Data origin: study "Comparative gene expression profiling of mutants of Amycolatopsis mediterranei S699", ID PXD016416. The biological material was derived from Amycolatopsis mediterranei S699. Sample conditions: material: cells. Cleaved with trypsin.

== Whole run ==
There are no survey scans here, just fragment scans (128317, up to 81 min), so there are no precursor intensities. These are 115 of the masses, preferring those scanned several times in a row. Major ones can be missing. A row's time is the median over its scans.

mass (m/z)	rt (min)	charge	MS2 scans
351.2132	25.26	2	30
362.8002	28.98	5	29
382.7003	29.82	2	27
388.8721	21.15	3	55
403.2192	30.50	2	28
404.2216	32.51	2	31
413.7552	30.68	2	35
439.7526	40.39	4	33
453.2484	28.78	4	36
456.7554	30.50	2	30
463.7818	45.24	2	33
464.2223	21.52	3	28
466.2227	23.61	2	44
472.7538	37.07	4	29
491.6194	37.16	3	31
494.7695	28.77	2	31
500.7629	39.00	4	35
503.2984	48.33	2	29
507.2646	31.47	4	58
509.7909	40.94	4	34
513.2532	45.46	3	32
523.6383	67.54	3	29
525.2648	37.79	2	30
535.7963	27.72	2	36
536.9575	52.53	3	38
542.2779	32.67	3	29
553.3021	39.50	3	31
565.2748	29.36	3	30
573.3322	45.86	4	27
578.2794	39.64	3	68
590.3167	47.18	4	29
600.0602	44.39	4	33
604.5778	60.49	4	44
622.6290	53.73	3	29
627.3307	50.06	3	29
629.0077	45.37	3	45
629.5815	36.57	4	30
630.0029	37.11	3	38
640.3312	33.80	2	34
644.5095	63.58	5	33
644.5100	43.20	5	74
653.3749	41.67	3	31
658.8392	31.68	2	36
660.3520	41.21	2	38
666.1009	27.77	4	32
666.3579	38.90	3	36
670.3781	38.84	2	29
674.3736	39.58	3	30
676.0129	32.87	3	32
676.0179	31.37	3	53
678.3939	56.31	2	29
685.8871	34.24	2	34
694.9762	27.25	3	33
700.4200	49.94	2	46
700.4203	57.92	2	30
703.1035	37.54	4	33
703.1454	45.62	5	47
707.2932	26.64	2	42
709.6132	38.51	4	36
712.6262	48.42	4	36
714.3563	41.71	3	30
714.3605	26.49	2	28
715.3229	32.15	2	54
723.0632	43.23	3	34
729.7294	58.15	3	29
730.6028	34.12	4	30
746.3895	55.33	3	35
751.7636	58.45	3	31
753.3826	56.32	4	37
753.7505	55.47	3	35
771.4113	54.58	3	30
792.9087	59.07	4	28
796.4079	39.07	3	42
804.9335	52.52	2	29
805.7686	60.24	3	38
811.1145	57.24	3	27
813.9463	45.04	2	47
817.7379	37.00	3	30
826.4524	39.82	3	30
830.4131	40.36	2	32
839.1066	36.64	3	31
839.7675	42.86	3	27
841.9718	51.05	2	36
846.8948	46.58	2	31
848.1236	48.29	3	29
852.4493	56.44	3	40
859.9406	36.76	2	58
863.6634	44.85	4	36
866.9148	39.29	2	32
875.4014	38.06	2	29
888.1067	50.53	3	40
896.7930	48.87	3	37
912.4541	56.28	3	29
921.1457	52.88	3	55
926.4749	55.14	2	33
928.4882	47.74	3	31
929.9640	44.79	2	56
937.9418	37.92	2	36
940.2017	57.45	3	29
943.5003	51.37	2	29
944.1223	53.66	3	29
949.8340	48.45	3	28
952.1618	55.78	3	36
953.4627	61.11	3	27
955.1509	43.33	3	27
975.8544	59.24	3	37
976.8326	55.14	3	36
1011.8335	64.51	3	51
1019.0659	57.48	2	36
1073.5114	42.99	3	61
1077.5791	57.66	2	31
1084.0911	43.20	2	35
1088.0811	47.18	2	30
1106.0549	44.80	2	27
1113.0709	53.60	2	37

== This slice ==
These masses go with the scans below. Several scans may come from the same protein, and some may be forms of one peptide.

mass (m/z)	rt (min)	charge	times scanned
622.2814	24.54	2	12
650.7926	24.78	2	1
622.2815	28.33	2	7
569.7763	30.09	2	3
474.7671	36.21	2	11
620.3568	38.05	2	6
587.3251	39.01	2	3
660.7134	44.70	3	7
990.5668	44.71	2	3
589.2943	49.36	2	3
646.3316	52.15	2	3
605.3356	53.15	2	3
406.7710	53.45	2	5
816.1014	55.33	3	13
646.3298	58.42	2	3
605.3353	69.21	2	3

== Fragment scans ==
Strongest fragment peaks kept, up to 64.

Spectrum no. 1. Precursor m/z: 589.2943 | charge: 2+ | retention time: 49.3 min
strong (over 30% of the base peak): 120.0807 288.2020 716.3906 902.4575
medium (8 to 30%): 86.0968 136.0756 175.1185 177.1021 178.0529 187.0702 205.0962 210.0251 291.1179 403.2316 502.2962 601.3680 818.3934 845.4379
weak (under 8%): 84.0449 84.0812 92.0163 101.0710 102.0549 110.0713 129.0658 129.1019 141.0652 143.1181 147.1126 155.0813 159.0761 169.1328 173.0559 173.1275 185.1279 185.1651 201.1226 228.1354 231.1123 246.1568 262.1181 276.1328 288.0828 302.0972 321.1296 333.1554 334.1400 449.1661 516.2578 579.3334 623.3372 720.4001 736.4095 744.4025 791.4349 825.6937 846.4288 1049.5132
Likeliest peptide: AGFGEDVVDIR (prob. 0.99)
Marked peaks: 175.12: y1; 288.20: y2; 403.23: y3; 502.30: y4; 601.37: y5; 716.39: y6; 845.44: y7; 902.46: y8; 1049.51: y9; 129.07: b2; 276.13: b3; 333.16: b4; 516.26: y9-H2O(2+); 101.07: a2; 159.08: GE-CO internal; 177.10: GF-CO internal; 187.07: GE internal; 205.10: GF internal; 262.12: GFG internal; 302.10: GED internal; 334.14: FGE internal; 449.17: FGED internal; 84.04: Imm-E-H2O; 86.10: Imm-L/I; 102.05: Imm-E; 120.08: Imm-F

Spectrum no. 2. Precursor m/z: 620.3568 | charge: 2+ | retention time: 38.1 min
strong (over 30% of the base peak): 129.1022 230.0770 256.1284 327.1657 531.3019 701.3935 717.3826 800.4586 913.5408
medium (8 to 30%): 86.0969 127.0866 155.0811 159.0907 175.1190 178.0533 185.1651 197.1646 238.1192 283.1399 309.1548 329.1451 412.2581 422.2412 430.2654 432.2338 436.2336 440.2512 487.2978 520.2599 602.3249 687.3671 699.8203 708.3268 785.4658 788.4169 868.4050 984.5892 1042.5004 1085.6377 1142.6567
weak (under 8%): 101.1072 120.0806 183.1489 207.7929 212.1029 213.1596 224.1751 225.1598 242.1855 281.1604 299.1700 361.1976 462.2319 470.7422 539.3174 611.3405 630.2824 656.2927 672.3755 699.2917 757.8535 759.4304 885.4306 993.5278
Likeliest peptide: PGTAIVVDNVVR (prob. 0.99)
Marked peaks: 175.12: y1; 487.30: y4; 602.32: y5; 701.39: y6; 800.46: y7; 913.54: y8; 984.59: y9; 1085.64: y10; 1142.66: y11; 155.08: b2; 256.13: b3; 327.17: b4; 440.25: b5; 539.32: b6; 238.12: b3-H2O; 309.15: b4-H2O; 422.24: b5-H2O; 127.09: a2; 299.17: a4; 412.26: a5; 185.17: IV-CO internal; 213.16: IV internal; 230.08: DN internal; 329.15: VDN internal; 86.10: Imm-L/I

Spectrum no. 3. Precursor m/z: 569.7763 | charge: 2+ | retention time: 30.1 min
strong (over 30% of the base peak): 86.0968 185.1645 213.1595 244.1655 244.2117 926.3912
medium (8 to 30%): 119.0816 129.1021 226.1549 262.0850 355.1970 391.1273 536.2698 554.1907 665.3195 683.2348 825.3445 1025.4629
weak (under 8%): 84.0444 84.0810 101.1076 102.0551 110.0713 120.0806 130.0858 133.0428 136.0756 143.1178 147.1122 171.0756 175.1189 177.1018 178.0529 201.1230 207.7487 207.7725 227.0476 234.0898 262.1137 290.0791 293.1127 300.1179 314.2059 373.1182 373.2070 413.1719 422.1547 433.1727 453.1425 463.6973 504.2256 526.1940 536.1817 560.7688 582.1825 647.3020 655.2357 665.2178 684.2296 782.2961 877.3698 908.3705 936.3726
Likeliest peptide: LVTC[Carbamidomethyl]EYEPK (prob. 0.99)
Marked peaks: 147.11: y1; 244.17: y2; 373.21: y3; 536.27: y4; 665.32: y5; 825.34: y6; 413.17: y6(2+); 926.39: y7; 463.70: y7(2+); 1025.46: y8; 213.16: b2; 314.21: b3; 129.10: y1-H2O; 130.09: y1-NH3; 226.15: y2-H2O; 355.20: y3-H2O; 647.30: y5-H2O; 908.37: y7-H2O; 504.23: y8-H2O(2+); 877.37: b7-H2O; 185.16: a2; 560.77: parent-H2O(2+); 201.12: VT internal; 234.09: TC[Carbamidomethyl]-CO internal; 262.09: TC[Carbamidomethyl] internal; 290.08: C[Carbamidomethyl]E internal; 293.11: EY internal; 373.12: TC[Carbamidomethyl]E-H2O internal; 391.13: TC[Carbamidomethyl]E internal; 422.15: EYE internal; 453.14: C[Carbamidomethyl]EY internal; 554.19: TC[Carbamidomethyl]EY internal; 582.18: C[Carbamidomethyl]EYE internal; 84.04: Imm-E-H2O; 84.08: Imm-K-NH3; 86.10: Imm-L/I; 101.11: Imm-K; 102.06: Imm-E; 133.04: Imm-C(cam); 136.08: Imm-Y

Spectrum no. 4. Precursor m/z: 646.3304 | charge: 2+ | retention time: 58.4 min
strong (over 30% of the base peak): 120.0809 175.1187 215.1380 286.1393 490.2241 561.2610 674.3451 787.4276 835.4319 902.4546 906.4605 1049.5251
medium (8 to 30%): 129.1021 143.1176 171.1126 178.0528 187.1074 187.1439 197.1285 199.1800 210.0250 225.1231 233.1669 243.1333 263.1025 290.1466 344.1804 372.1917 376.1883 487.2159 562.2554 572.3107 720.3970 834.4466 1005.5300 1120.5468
Likeliest peptide: ELFDLLAAEDR (prob. 0.99)
Marked peaks: 175.12: y1; 290.15: y2; 490.22: y4; 561.26: y5; 674.35: y6; 787.43: y7; 902.45: y8; 1049.53: y9; 243.13: b2; 225.12: b2-H2O; 372.19: b3-H2O; 487.22: b4-H2O; 215.14: a2; 263.10: FD internal; 376.19: LFD internal; 120.08: Imm-F

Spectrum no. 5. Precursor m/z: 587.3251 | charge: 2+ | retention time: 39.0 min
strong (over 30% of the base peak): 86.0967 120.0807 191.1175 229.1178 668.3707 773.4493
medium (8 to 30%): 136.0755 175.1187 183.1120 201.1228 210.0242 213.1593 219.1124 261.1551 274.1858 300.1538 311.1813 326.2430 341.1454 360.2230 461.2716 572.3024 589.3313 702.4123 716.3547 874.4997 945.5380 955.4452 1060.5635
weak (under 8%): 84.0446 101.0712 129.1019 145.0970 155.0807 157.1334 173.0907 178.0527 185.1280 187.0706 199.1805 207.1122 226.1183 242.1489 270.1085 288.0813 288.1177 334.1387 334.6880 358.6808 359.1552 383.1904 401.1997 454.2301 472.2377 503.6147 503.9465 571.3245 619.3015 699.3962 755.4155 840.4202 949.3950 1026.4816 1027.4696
Likeliest peptide: IDATAIQTVGGK (prob. 0.99)
Marked peaks: 261.16: y3; 360.22: y4; 461.27: y5; 589.33: y6; 702.41: y7; 773.45: y8; 874.50: y9; 945.54: y10; 1060.56: y11; 229.12: b2; 300.15: b3; 401.20: b4; 472.24: b5; 129.10: y1-H2O; 571.32: y6-H2O; 572.30: y6-NH3; 383.19: b4-H2O; 454.23: b5-H2O; 201.12: a2; 145.10: AT-CO internal; 155.08: AT-H2O internal; 157.13: AI-CO internal; 173.09: AT internal; 185.13: AI internal; 187.07: DA internal; 242.15: IQ internal; 270.11: DAT-H2O internal; 288.12: DAT internal; 359.16: DATA internal; 84.04: Imm-Q-NH3; 86.10: Imm-L/I; 101.07: Imm-Q

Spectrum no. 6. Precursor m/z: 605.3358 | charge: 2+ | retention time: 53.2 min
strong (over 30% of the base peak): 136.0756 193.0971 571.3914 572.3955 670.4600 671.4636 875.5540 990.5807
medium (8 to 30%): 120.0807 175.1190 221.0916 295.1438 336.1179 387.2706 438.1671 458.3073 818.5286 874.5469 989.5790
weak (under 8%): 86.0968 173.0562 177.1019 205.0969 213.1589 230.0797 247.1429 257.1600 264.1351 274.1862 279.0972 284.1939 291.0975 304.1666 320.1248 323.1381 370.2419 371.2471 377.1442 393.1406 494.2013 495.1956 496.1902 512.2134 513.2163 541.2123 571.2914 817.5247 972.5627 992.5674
Likeliest peptide: GYDGFVLALVR (prob. 0.99)
Marked peaks: 175.12: y1; 274.19: y2; 387.27: y3; 458.31: y4; 571.39: y5; 670.46: y6; 817.52: y7; 874.55: y8; 989.58: y9; 221.09: b2; 336.12: b3; 393.14: b4; 257.16: y2-NH3; 370.24: y3-NH3; 193.10: a2; 173.06: DG internal; 177.10: GF-CO internal; 205.10: GF internal; 213.16: VL internal; 247.14: FV internal; 279.10: YD internal; 284.19: VLA internal; 304.17: GFV internal; 320.12: DGF internal; 86.10: Imm-L/I; 120.08: Imm-F; 136.08: Imm-Y

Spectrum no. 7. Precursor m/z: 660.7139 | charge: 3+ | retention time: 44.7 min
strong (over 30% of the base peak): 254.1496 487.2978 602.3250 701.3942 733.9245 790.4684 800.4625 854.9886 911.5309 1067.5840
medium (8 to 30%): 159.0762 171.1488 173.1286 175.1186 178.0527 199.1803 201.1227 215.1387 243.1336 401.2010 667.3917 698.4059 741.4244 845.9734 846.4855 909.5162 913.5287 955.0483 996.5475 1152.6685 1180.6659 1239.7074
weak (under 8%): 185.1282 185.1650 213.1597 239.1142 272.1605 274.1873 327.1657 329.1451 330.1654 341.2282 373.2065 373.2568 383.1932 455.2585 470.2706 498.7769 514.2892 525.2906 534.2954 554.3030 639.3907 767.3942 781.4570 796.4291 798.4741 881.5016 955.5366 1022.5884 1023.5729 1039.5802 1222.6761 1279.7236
Compared with scan 2, this peptide measures about 740.42 Da heavier. Recurring here: scan 2's y1, y4, y5, y6 and y7. Moved by the same mass: that scan's b3 to 996.55 (b10 here), b4 to 1067.58 (b11 here), b5 to 1180.67 (b12 here).
Likeliest peptide: ASLELARPGTAIVVDNVVR (prob. 0.99)
Marked peaks: 175.12: y1; 274.19: y2; 373.26: y3; 487.30: y4; 602.33: y5; 701.39: y6; 800.46: y7; 1239.71: y12; 698.41: y13(2+); 733.92: y14(2+); 790.47: y15(2+); 854.99: y16(2+); 911.53: y17(2+); 955.05: y18(2+); 159.08: b2; 272.16: b3; 401.20: b4; 514.29: b5; 741.42: b7; 996.55: b10; 498.78: b10(2+); 1067.58: b11; 534.30: b11(2+); 1180.67: b12; 470.27: y4-NH3; 1222.68: y12-NH3; 781.46: y15-H2O(2+); 254.15: b3-H2O; 383.19: b4-H2O; 525.29: b11-H2O(2+); 373.21: a4; 1152.67: a12; 173.13: SL-CO internal; 185.13: LA internal; 185.17: IV-CO internal; 201.12: SL internal; 213.16: IV internal; 215.14: LE-CO internal; 243.13: LE internal; 327.17: PGTA internal; 329.15: VDN internal; 330.17: SLE internal; 341.23: LAR internal

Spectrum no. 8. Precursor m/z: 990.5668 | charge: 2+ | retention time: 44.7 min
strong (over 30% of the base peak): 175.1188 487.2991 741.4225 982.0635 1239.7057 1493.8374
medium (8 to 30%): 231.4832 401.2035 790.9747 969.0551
Same neutral mass as scan 7, at another charge and at about the same time. The peaks in common include that scan's b4, b7, y1, y4 and y12.
Likeliest peptide: ASLELARPGTAIVVDNVVR (prob. 0.60)
Marked peaks: 175.12: y1; 487.30: y4; 1239.71: y12; 401.20: b4; 741.42: b7; 1493.84: b15

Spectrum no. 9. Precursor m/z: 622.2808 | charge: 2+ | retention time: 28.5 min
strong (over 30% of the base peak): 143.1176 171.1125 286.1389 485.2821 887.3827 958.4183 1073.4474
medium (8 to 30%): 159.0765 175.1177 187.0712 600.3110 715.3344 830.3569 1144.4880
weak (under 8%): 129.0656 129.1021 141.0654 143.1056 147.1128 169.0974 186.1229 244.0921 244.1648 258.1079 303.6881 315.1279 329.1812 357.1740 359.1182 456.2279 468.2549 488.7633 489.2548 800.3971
Likeliest peptide: VADAGDDDPNVR (prob. 0.99)
Marked peaks: 175.12: y1; 485.28: y4; 600.31: y5; 715.33: y6; 830.36: y7; 887.38: y8; 958.42: y9; 1073.45: y10; 1144.49: y11; 171.11: b2; 286.14: b3; 357.17: b4; 468.25: y4-NH3; 143.12: a2; 329.18: a4; 129.07: AG internal; 159.08: AD-CO internal; 187.07: AD internal; 244.09: DAG internal; 258.11: ADA internal; 315.13: ADAG internal; 359.12: DAGD internal

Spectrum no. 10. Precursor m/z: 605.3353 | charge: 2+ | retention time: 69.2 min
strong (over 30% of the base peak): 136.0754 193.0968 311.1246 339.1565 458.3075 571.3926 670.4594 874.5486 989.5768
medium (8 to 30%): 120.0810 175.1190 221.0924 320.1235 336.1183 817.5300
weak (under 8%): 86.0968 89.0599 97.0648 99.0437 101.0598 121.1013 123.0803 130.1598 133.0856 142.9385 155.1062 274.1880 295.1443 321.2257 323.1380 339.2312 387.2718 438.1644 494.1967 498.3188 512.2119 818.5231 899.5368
Same precursor as scan 6, but 16 min later. Recurring here: that scan's y2, y3, y4, y5, y6, y7, y8 and y9.
Likeliest peptide: GYDGFVLALVR (prob. 0.99)
Marked peaks: 175.12: y1; 274.19: y2; 387.27: y3; 458.31: y4; 571.39: y5; 670.46: y6; 817.53: y7; 874.55: y8; 989.58: y9; 221.09: b2; 336.12: b3; 193.10: a2; 320.12: DGF internal; 86.10: Imm-L/I; 120.08: Imm-F; 136.08: Imm-Y

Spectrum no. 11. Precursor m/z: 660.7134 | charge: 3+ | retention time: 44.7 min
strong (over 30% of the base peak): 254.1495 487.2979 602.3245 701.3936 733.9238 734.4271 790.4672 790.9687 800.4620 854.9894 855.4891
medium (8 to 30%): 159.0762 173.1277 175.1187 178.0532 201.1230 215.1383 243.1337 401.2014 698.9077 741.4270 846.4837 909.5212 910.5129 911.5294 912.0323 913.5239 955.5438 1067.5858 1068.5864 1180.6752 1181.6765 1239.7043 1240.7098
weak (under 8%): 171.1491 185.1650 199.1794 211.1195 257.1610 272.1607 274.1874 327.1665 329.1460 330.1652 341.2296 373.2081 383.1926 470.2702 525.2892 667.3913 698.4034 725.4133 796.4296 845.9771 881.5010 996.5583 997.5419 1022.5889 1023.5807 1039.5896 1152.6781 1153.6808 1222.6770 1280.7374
The same precursor as scan 7 and at about the same time. Recurring here: scan 7's y6, y7, y12, y13(2+), y14(2+), y15(2+), y16(2+) and y17(2+).
Likeliest peptide: ASLELARPGTAIVVDNVVR (prob. 0.99)
Marked peaks: 175.12: y1; 274.19: y2; 487.30: y4; 602.32: y5; 701.39: y6; 800.46: y7; 1239.70: y12; 698.40: y13(2+); 733.92: y14(2+); 790.47: y15(2+); 854.99: y16(2+); 911.53: y17(2+); 159.08: b2; 272.16: b3; 401.20: b4; 741.43: b7; 1067.59: b11; 1180.68: b12; 257.16: y2-NH3; 470.27: y4-NH3; 1222.68: y12-NH3; 725.41: y14-NH3(2+); 845.98: y16-H2O(2+); 254.15: b3-H2O; 383.19: b4-H2O; 525.29: b11-H2O(2+); 373.21: a4; 1039.59: a11; 1152.68: a12; 173.13: SL-CO internal; 201.12: SL internal; 215.14: LE-CO internal; 243.13: LE internal; 327.17: PGTA internal; 329.15: VDN internal; 330.17: SLE internal; 341.23: LAR internal; 698.91: y13(2+) isotope; 734.43: y14(2+) isotope; 1068.59: b11 isotope; 1153.68: a12 isotope; 1181.68: b12 isotope; 1240.71: y12 isotope

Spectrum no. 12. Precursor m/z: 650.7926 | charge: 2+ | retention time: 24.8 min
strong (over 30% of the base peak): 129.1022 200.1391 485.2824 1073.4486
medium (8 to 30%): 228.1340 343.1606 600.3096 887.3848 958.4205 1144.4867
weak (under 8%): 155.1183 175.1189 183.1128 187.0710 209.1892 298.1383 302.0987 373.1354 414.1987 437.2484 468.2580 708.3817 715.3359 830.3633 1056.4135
Relative to scan 9, this peptide measures about 57.02 Da heavier. The peaks in common include scan 9's y4, y5, y6, y7, y8, y9, y10 and y11. Shifted by that mass: that scan's b2 to 228.13, b3 to 343.16, b4 to 414.20.
Likeliest peptide: [Carbamidomethyl]-VADAGDDDPNVR (prob. 0.70)
Marked peaks: 175.12: y1; 485.28: y4; 600.31: y5; 715.34: y6; 830.36: y7; 887.38: y8; 958.42: y9; 1073.45: y10; 1144.49: y11; 228.13: b2; 343.16: b3; 414.20: b4; 468.26: y4-NH3; 1056.41: y10-NH3; 129.10: a1; 200.14: a2; 187.07: AD internal

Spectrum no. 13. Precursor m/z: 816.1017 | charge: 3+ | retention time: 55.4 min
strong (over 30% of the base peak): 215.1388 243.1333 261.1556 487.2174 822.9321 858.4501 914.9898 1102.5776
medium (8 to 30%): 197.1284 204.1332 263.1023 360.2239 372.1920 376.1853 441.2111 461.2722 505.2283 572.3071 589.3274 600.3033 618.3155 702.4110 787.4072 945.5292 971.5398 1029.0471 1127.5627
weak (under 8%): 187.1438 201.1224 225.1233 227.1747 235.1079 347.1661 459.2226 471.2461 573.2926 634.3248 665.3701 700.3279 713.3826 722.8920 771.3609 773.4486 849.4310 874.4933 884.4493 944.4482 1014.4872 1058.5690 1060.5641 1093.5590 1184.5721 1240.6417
Against scan 5, the neutral mass is about 1272.65 Da heavier. The peaks in common include that scan's y4, y5, y6, y7, y8, y9, y10 and y11.
Likeliest peptide: ELFDLLAAEDRIDATAIQTVGGK (prob. 0.99)
Marked peaks: 204.13: y2; 261.16: y3; 360.22: y4; 461.27: y5; 589.33: y6; 702.41: y7; 773.45: y8; 874.49: y9; 945.53: y10; 1060.56: y11; 665.37: y13(2+); 722.89: y14(2+); 787.41: y15(2+); 822.93: y16(2+); 858.45: y17(2+); 914.99: y18(2+); 971.54: y19(2+); 1029.05: y20(2+); 1102.58: y21(2+); 243.13: b2; 505.23: b4; 618.32: b5; 1093.56: b20(2+); 572.31: y6-NH3; 849.43: y17-H2O(2+); 225.12: b2-H2O; 372.19: b3-H2O; 487.22: b4-H2O; 600.30: b5-H2O; 713.38: b6-H2O; 215.14: a2; 201.12: TV internal; 227.17: LL internal; 235.11: FD-CO internal; 263.10: FD internal; 376.19: LFD internal

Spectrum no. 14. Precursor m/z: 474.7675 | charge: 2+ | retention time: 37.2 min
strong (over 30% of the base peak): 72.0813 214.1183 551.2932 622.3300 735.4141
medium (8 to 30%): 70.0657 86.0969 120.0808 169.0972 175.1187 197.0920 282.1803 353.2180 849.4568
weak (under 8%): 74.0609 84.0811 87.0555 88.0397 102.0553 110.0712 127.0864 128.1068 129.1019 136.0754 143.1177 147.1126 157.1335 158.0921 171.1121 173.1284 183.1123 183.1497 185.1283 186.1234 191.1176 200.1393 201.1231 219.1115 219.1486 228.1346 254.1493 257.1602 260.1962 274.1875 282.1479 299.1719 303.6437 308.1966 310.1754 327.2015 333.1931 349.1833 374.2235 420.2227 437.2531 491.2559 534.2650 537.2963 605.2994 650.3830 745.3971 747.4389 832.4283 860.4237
Likeliest peptide: VNLANYVR (prob. 0.99)
Marked peaks: 175.12: y1; 274.19: y2; 437.25: y3; 551.29: y4; 622.33: y5; 735.41: y6; 849.46: y7; 214.12: b2; 327.20: b3; 158.09: y1-NH3; 257.16: y2-NH3; 420.22: y3-NH3; 534.27: y4-NH3; 605.30: y5-NH3; 832.43: y7-NH3; 197.09: b2-NH3; 310.18: b3-NH3; 186.12: a2; 157.13: LA-CO internal; 185.13: LA internal; 200.14: NL-CO internal; 228.13: NL internal; 299.17: NLA internal; 72.08: Imm-V; 86.10: Imm-L/I; 87.06: Imm-N; 136.08: Imm-Y

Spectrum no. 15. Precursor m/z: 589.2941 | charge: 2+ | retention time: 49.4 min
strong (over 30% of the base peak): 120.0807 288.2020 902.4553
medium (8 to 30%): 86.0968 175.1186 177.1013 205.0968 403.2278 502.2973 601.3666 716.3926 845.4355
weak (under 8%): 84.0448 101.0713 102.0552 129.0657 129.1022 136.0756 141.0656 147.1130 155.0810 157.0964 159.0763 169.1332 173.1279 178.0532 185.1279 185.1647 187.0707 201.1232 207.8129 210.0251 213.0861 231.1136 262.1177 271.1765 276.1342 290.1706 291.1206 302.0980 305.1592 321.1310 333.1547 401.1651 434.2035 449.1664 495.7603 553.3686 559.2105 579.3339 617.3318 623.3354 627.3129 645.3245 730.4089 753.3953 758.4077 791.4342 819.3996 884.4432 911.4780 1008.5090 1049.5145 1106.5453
Same precursor as scan 1 and at about the same time. The peaks in common include scan 1's y2, y3, y4, y5, y6, y7, y8 and y9.
Likeliest peptide: AGFGEDVVDIR (prob. 0.99)
Marked peaks: 175.12: y1; 288.20: y2; 403.23: y3; 502.30: y4; 601.37: y5; 716.39: y6; 845.44: y7; 902.46: y8; 1049.51: y9; 1106.55: y10; 129.07: b2; 276.13: b3; 333.15: b4; 271.18: y2-NH3; 884.44: y8-H2O; 559.21: b6-H2O; 101.07: a2; 305.16: a4; 159.08: GE-CO internal; 177.10: GF-CO internal; 187.07: GE internal; 205.10: GF internal; 262.12: GFG internal; 302.10: GED internal; 401.17: GEDV internal; 449.17: FGED internal; 84.04: Imm-E-H2O; 86.10: Imm-L/I; 102.06: Imm-E; 120.08: Imm-F
Probably co-isolated: SPSM[Oxidation]LLIPGTSSPGHLR (3+, m/z 589.32): 579.33: y5; 645.32: b6; 753.40: y7; 758.41: b7

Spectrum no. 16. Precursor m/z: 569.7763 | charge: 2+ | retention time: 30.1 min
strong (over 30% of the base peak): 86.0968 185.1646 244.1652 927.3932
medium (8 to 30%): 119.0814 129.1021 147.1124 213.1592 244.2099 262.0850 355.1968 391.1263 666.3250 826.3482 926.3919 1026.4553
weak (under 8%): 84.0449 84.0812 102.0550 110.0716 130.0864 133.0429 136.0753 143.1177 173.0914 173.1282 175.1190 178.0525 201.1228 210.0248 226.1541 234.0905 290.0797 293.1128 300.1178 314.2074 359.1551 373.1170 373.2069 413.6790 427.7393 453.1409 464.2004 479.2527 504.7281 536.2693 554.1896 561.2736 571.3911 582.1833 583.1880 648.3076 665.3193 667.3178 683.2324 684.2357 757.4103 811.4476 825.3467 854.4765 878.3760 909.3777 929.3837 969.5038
Same precursor as scan 3 and at about the same time. The peaks in common include that scan's b3, y1, y2, y3, y4, y5, y6 and y7.
Likeliest peptide: LVTC[Carbamidomethyl]EYEPK (prob. 0.99)
Marked peaks: 147.11: y1; 244.17: y2; 373.21: y3; 536.27: y4; 665.32: y5; 825.35: y6; 926.39: y7; 213.16: b2; 314.21: b3; 129.10: y1-H2O; 130.09: y1-NH3; 226.15: y2-H2O; 355.20: y3-H2O; 185.16: a2; 173.13: VT-CO internal; 201.12: VT internal; 234.09: TC[Carbamidomethyl]-CO internal; 262.09: TC[Carbamidomethyl] internal; 290.08: C[Carbamidomethyl]E internal; 293.11: EY internal; 373.12: TC[Carbamidomethyl]E-H2O internal; 391.13: TC[Carbamidomethyl]E internal; 453.14: C[Carbamidomethyl]EY internal; 554.19: TC[Carbamidomethyl]EY internal; 582.18: C[Carbamidomethyl]EYE internal; 84.04: Imm-E-H2O; 84.08: Imm-K-NH3; 86.10: Imm-L/I; 102.06: Imm-E; 133.04: Imm-C(cam); 136.08: Imm-Y

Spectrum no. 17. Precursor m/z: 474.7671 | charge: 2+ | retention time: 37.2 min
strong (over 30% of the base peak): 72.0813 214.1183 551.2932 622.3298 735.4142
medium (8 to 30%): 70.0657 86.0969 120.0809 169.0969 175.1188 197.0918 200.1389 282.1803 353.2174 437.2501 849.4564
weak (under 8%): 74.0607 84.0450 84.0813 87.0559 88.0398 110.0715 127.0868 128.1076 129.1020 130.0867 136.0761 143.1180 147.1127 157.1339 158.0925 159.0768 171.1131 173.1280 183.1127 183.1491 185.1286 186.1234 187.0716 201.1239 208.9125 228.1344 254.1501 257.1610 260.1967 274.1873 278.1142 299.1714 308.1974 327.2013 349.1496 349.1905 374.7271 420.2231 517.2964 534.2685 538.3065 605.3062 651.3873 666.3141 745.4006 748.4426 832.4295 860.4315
Same precursor as scan 14 and at about the same time. Recurring here: scan 14's b3, y1, y2, y3, y4, y5, y6 and y7.
Likeliest peptide: VNLANYVR (prob. 0.99)
Marked peaks: 175.12: y1; 274.19: y2; 437.25: y3; 551.29: y4; 622.33: y5; 735.41: y6; 849.46: y7; 214.12: b2; 327.20: b3; 158.09: y1-NH3; 257.16: y2-NH3; 420.22: y3-NH3; 534.27: y4-NH3; 605.31: y5-NH3; 832.43: y7-NH3; 197.09: b2-NH3; 186.12: a2; 157.13: LA-CO internal; 185.13: LA internal; 200.14: NL-CO internal; 228.13: NL internal; 278.11: NY internal; 299.17: NLA internal; 349.15: ANY internal; 72.08: Imm-V; 86.10: Imm-L/I; 87.06: Imm-N; 136.08: Imm-Y

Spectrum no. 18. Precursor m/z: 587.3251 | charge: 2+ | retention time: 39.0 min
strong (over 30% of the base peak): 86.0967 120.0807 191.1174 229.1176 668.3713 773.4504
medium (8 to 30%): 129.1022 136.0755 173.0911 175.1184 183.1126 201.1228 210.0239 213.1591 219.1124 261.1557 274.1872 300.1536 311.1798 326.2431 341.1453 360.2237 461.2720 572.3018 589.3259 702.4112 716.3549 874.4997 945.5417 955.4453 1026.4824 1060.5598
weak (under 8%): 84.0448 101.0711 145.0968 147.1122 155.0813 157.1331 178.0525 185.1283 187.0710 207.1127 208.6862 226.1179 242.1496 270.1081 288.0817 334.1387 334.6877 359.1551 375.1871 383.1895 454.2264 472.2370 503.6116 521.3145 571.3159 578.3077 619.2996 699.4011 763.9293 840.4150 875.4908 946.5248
The same precursor as scan 5 and at about the same time. Recurring here: that scan's y4, y5, y6, y7, y8, y9, y10 and y11.
Likeliest peptide: IDATAIQTVGGK (prob. 0.99)
Marked peaks: 147.11: y1; 261.16: y3; 360.22: y4; 461.27: y5; 589.33: y6; 702.41: y7; 773.45: y8; 874.50: y9; 945.54: y10; 1060.56: y11; 229.12: b2; 300.15: b3; 472.24: b5; 129.10: y1-H2O; 571.32: y6-H2O; 572.30: y6-NH3; 383.19: b4-H2O; 454.23: b5-H2O; 201.12: a2; 145.10: AT-CO internal; 155.08: AT-H2O internal; 157.13: AI-CO internal; 173.09: AT internal; 185.13: AI internal; 187.07: DA internal; 242.15: IQ internal; 359.16: DATA internal; 84.04: Imm-Q-NH3; 86.10: Imm-L/I; 101.07: Imm-Q

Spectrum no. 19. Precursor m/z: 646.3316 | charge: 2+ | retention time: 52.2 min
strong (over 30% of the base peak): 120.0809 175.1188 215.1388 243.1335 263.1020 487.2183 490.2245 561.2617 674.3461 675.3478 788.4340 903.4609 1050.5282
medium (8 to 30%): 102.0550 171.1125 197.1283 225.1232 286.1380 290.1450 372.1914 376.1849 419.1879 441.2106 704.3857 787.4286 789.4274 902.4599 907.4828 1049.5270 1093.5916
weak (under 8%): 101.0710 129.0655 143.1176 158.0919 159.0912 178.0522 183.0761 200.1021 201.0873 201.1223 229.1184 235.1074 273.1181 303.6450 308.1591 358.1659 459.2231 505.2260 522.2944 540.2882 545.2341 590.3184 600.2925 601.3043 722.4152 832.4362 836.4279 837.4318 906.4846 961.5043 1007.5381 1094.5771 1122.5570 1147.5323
Same precursor as scan 4, but 6 min earlier. The peaks in common include scan 4's y1, y2, y4, y5, y6, y7, y8 and y9.
Likeliest peptide: ELFDLLAAEDR (prob. 0.99)
Marked peaks: 175.12: y1; 290.15: y2; 419.19: y3; 490.22: y4; 561.26: y5; 674.35: y6; 787.43: y7; 902.46: y8; 1049.53: y9; 243.13: b2; 505.23: b4; 158.09: y1-NH3; 273.12: y2-NH3; 225.12: b2-H2O; 372.19: b3-H2O; 487.22: b4-H2O; 102.06: a1; 215.14: a2; 183.08: AE-H2O internal; 201.09: AE internal; 201.12: DL-CO internal; 229.12: DL internal; 235.11: FD-CO internal; 263.10: FD internal; 376.18: LFD internal; 120.08: Imm-F

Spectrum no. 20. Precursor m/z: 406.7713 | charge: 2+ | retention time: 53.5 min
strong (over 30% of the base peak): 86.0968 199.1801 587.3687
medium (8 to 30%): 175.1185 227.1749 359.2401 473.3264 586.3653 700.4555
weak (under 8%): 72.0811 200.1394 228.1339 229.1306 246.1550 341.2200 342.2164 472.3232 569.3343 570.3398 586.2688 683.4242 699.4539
Likeliest peptide: LLNLLAR (prob. 0.99)
Marked peaks: 175.12: y1; 246.16: y2; 359.24: y3; 472.32: y4; 586.37: y5; 699.45: y6; 227.17: b2; 341.22: b3; 229.13: y2-NH3; 342.22: y3-NH3; 569.33: y5-NH3; 199.18: a2; 200.14: LN-CO internal; 228.13: LN internal; 86.10: Imm-L/I

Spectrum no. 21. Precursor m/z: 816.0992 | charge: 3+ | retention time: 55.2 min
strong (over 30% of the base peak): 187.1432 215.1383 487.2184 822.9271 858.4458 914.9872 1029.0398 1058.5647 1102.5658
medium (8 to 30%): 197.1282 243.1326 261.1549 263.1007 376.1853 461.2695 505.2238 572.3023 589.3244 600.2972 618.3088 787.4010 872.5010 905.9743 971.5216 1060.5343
Same precursor as scan 13 and at about the same time. Shared peaks include scan 13's y6, y15(2+), y16(2+), y17(2+), y18(2+), y19(2+), y20(2+) and y21(2+).
Likeliest peptide: ELFDLLAAEDRIDATAIQTVGGK (prob. 0.90)
Marked peaks: 261.15: y3; 461.27: y5; 589.32: y6; 787.40: y15(2+); 822.93: y16(2+); 858.45: y17(2+); 914.99: y18(2+); 971.52: y19(2+); 1029.04: y20(2+); 1102.57: y21(2+); 243.13: b2; 505.22: b4; 618.31: b5; 572.30: y6-NH3; 905.97: y18-H2O(2+); 487.22: b4-H2O; 600.30: b5-H2O; 215.14: a2; 263.10: FD internal; 376.19: LFD internal

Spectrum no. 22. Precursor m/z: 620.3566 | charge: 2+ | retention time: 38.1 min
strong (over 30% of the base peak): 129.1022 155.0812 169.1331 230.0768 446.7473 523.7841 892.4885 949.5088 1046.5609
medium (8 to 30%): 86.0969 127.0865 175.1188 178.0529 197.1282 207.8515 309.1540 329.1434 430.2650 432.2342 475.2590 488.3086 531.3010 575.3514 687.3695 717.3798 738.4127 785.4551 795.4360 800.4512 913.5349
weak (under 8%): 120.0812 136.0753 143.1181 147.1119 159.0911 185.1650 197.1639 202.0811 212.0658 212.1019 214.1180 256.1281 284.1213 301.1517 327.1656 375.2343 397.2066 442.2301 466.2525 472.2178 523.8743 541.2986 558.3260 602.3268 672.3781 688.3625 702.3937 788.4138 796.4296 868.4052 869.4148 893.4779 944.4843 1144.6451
Same precursor as scan 2 and at about the same time. Recurring here: that scan's b2, b3, b4, y1, y5, y7 and y8.
Likeliest peptide: PGTAIVVDNVVR (prob. 0.98)
Marked peaks: 175.12: y1; 602.33: y5; 800.45: y7; 913.53: y8; 155.08: b2; 256.13: b3; 327.17: b4; 309.15: b4-H2O; 949.51: b10-NH3; 127.09: a2; 329.14: VDN internal; 86.10: Imm-L/I

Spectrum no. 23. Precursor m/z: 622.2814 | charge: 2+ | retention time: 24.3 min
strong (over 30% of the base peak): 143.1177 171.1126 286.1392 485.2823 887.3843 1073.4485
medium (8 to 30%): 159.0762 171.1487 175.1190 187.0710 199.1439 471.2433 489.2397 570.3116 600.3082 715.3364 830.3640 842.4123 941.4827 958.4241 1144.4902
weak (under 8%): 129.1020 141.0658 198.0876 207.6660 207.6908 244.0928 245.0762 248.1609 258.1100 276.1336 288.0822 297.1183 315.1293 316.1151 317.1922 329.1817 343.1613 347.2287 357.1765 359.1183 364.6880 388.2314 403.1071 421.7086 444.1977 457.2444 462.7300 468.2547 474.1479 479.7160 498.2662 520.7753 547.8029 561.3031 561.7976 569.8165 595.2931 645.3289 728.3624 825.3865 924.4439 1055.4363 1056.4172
The same precursor as scan 9, but 4 min earlier. Recurring here: scan 9's y4, y5, y6, y7, y8, y9, y10 and y11.
Likeliest peptide: VADAGDDDPNVR (prob. 0.99)
Marked peaks: 175.12: y1; 388.23: y3; 485.28: y4; 600.31: y5; 715.34: y6; 830.36: y7; 887.38: y8; 444.20: y8(2+); 958.42: y9; 479.72: y9(2+); 1073.45: y10; 1144.49: y11; 171.11: b2; 286.14: b3; 357.18: b4; 468.25: y4-NH3; 1055.44: y10-H2O; 1056.42: y10-NH3; 143.12: a2; 329.18: a4; 159.08: AD-CO internal; 187.07: AD internal; 244.09: DAG internal; 258.11: ADA internal; 288.08: GDD internal; 315.13: ADAG internal; 359.12: DAGD internal; 403.11: GDDD internal

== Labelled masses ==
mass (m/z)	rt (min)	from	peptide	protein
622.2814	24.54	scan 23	VADAGDDDPNVR	O-methyltransferase family protein (A0A9R0NTJ5)
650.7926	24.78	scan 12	[Carbamidomethyl]-VADAGDDDPNVR (uncertain)	O-methyltransferase family protein (A0A9R0NTJ5), if the peptide is right
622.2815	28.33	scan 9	VADAGDDDPNVR	O-methyltransferase family protein (A0A9R0NTJ5)
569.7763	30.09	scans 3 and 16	LVTC[Carbamidomethyl]EYEPK	O-methyltransferase family protein (A0A9R0NTJ5)
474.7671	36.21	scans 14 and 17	VNLANYVR	O-methyltransferase family protein (A0A9R0NTJ5)
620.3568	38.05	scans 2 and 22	PGTAIVVDNVVR	O-methyltransferase family protein (A0A9R0NTJ5)
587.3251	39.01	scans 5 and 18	IDATAIQTVGGK	O-methyltransferase family protein (A0A9R0NTJ5)
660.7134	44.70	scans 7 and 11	ASLELARPGTAIVVDNVVR	O-methyltransferase family protein (A0A9R0NTJ5)
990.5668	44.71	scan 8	ASLELARPGTAIVVDNVVR (uncertain)	O-methyltransferase family protein (A0A9R0NTJ5), if the peptide is right
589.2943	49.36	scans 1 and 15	AGFGEDVVDIR	O-methyltransferase family protein (A0A9R0NTJ5)
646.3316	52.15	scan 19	ELFDLLAAEDR	O-methyltransferase family protein (A0A9R0NTJ5)
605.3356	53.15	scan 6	GYDGFVLALVR	O-methyltransferase family protein (A0A9R0NTJ5)
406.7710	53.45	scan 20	LLNLLAR	O-methyltransferase family protein (A0A9R0NTJ5)
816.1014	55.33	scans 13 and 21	ELFDLLAAEDRIDATAIQTVGGK	O-methyltransferase family protein (A0A9R0NTJ5)
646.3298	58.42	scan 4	ELFDLLAAEDR	O-methyltransferase family protein (A0A9R0NTJ5)
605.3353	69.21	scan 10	GYDGFVLALVR	O-methyltransferase family protein (A0A9R0NTJ5)

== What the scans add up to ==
- Scans 1, 2, 3, 4, 5, 6, 7, 9, 10, 11, 13, 14, 15, 16, 17, 18, 19, 20, 21, 22 and 23: 11 peptides of O-methyltransferase family protein (RAM_09260, A0A9R0NTJ5). These scans cover residues 48-54, 85-93, 105-115, 140-166, 170-181 and 185-218 of its 218 residues. Scans 8 and 12 may belong here too.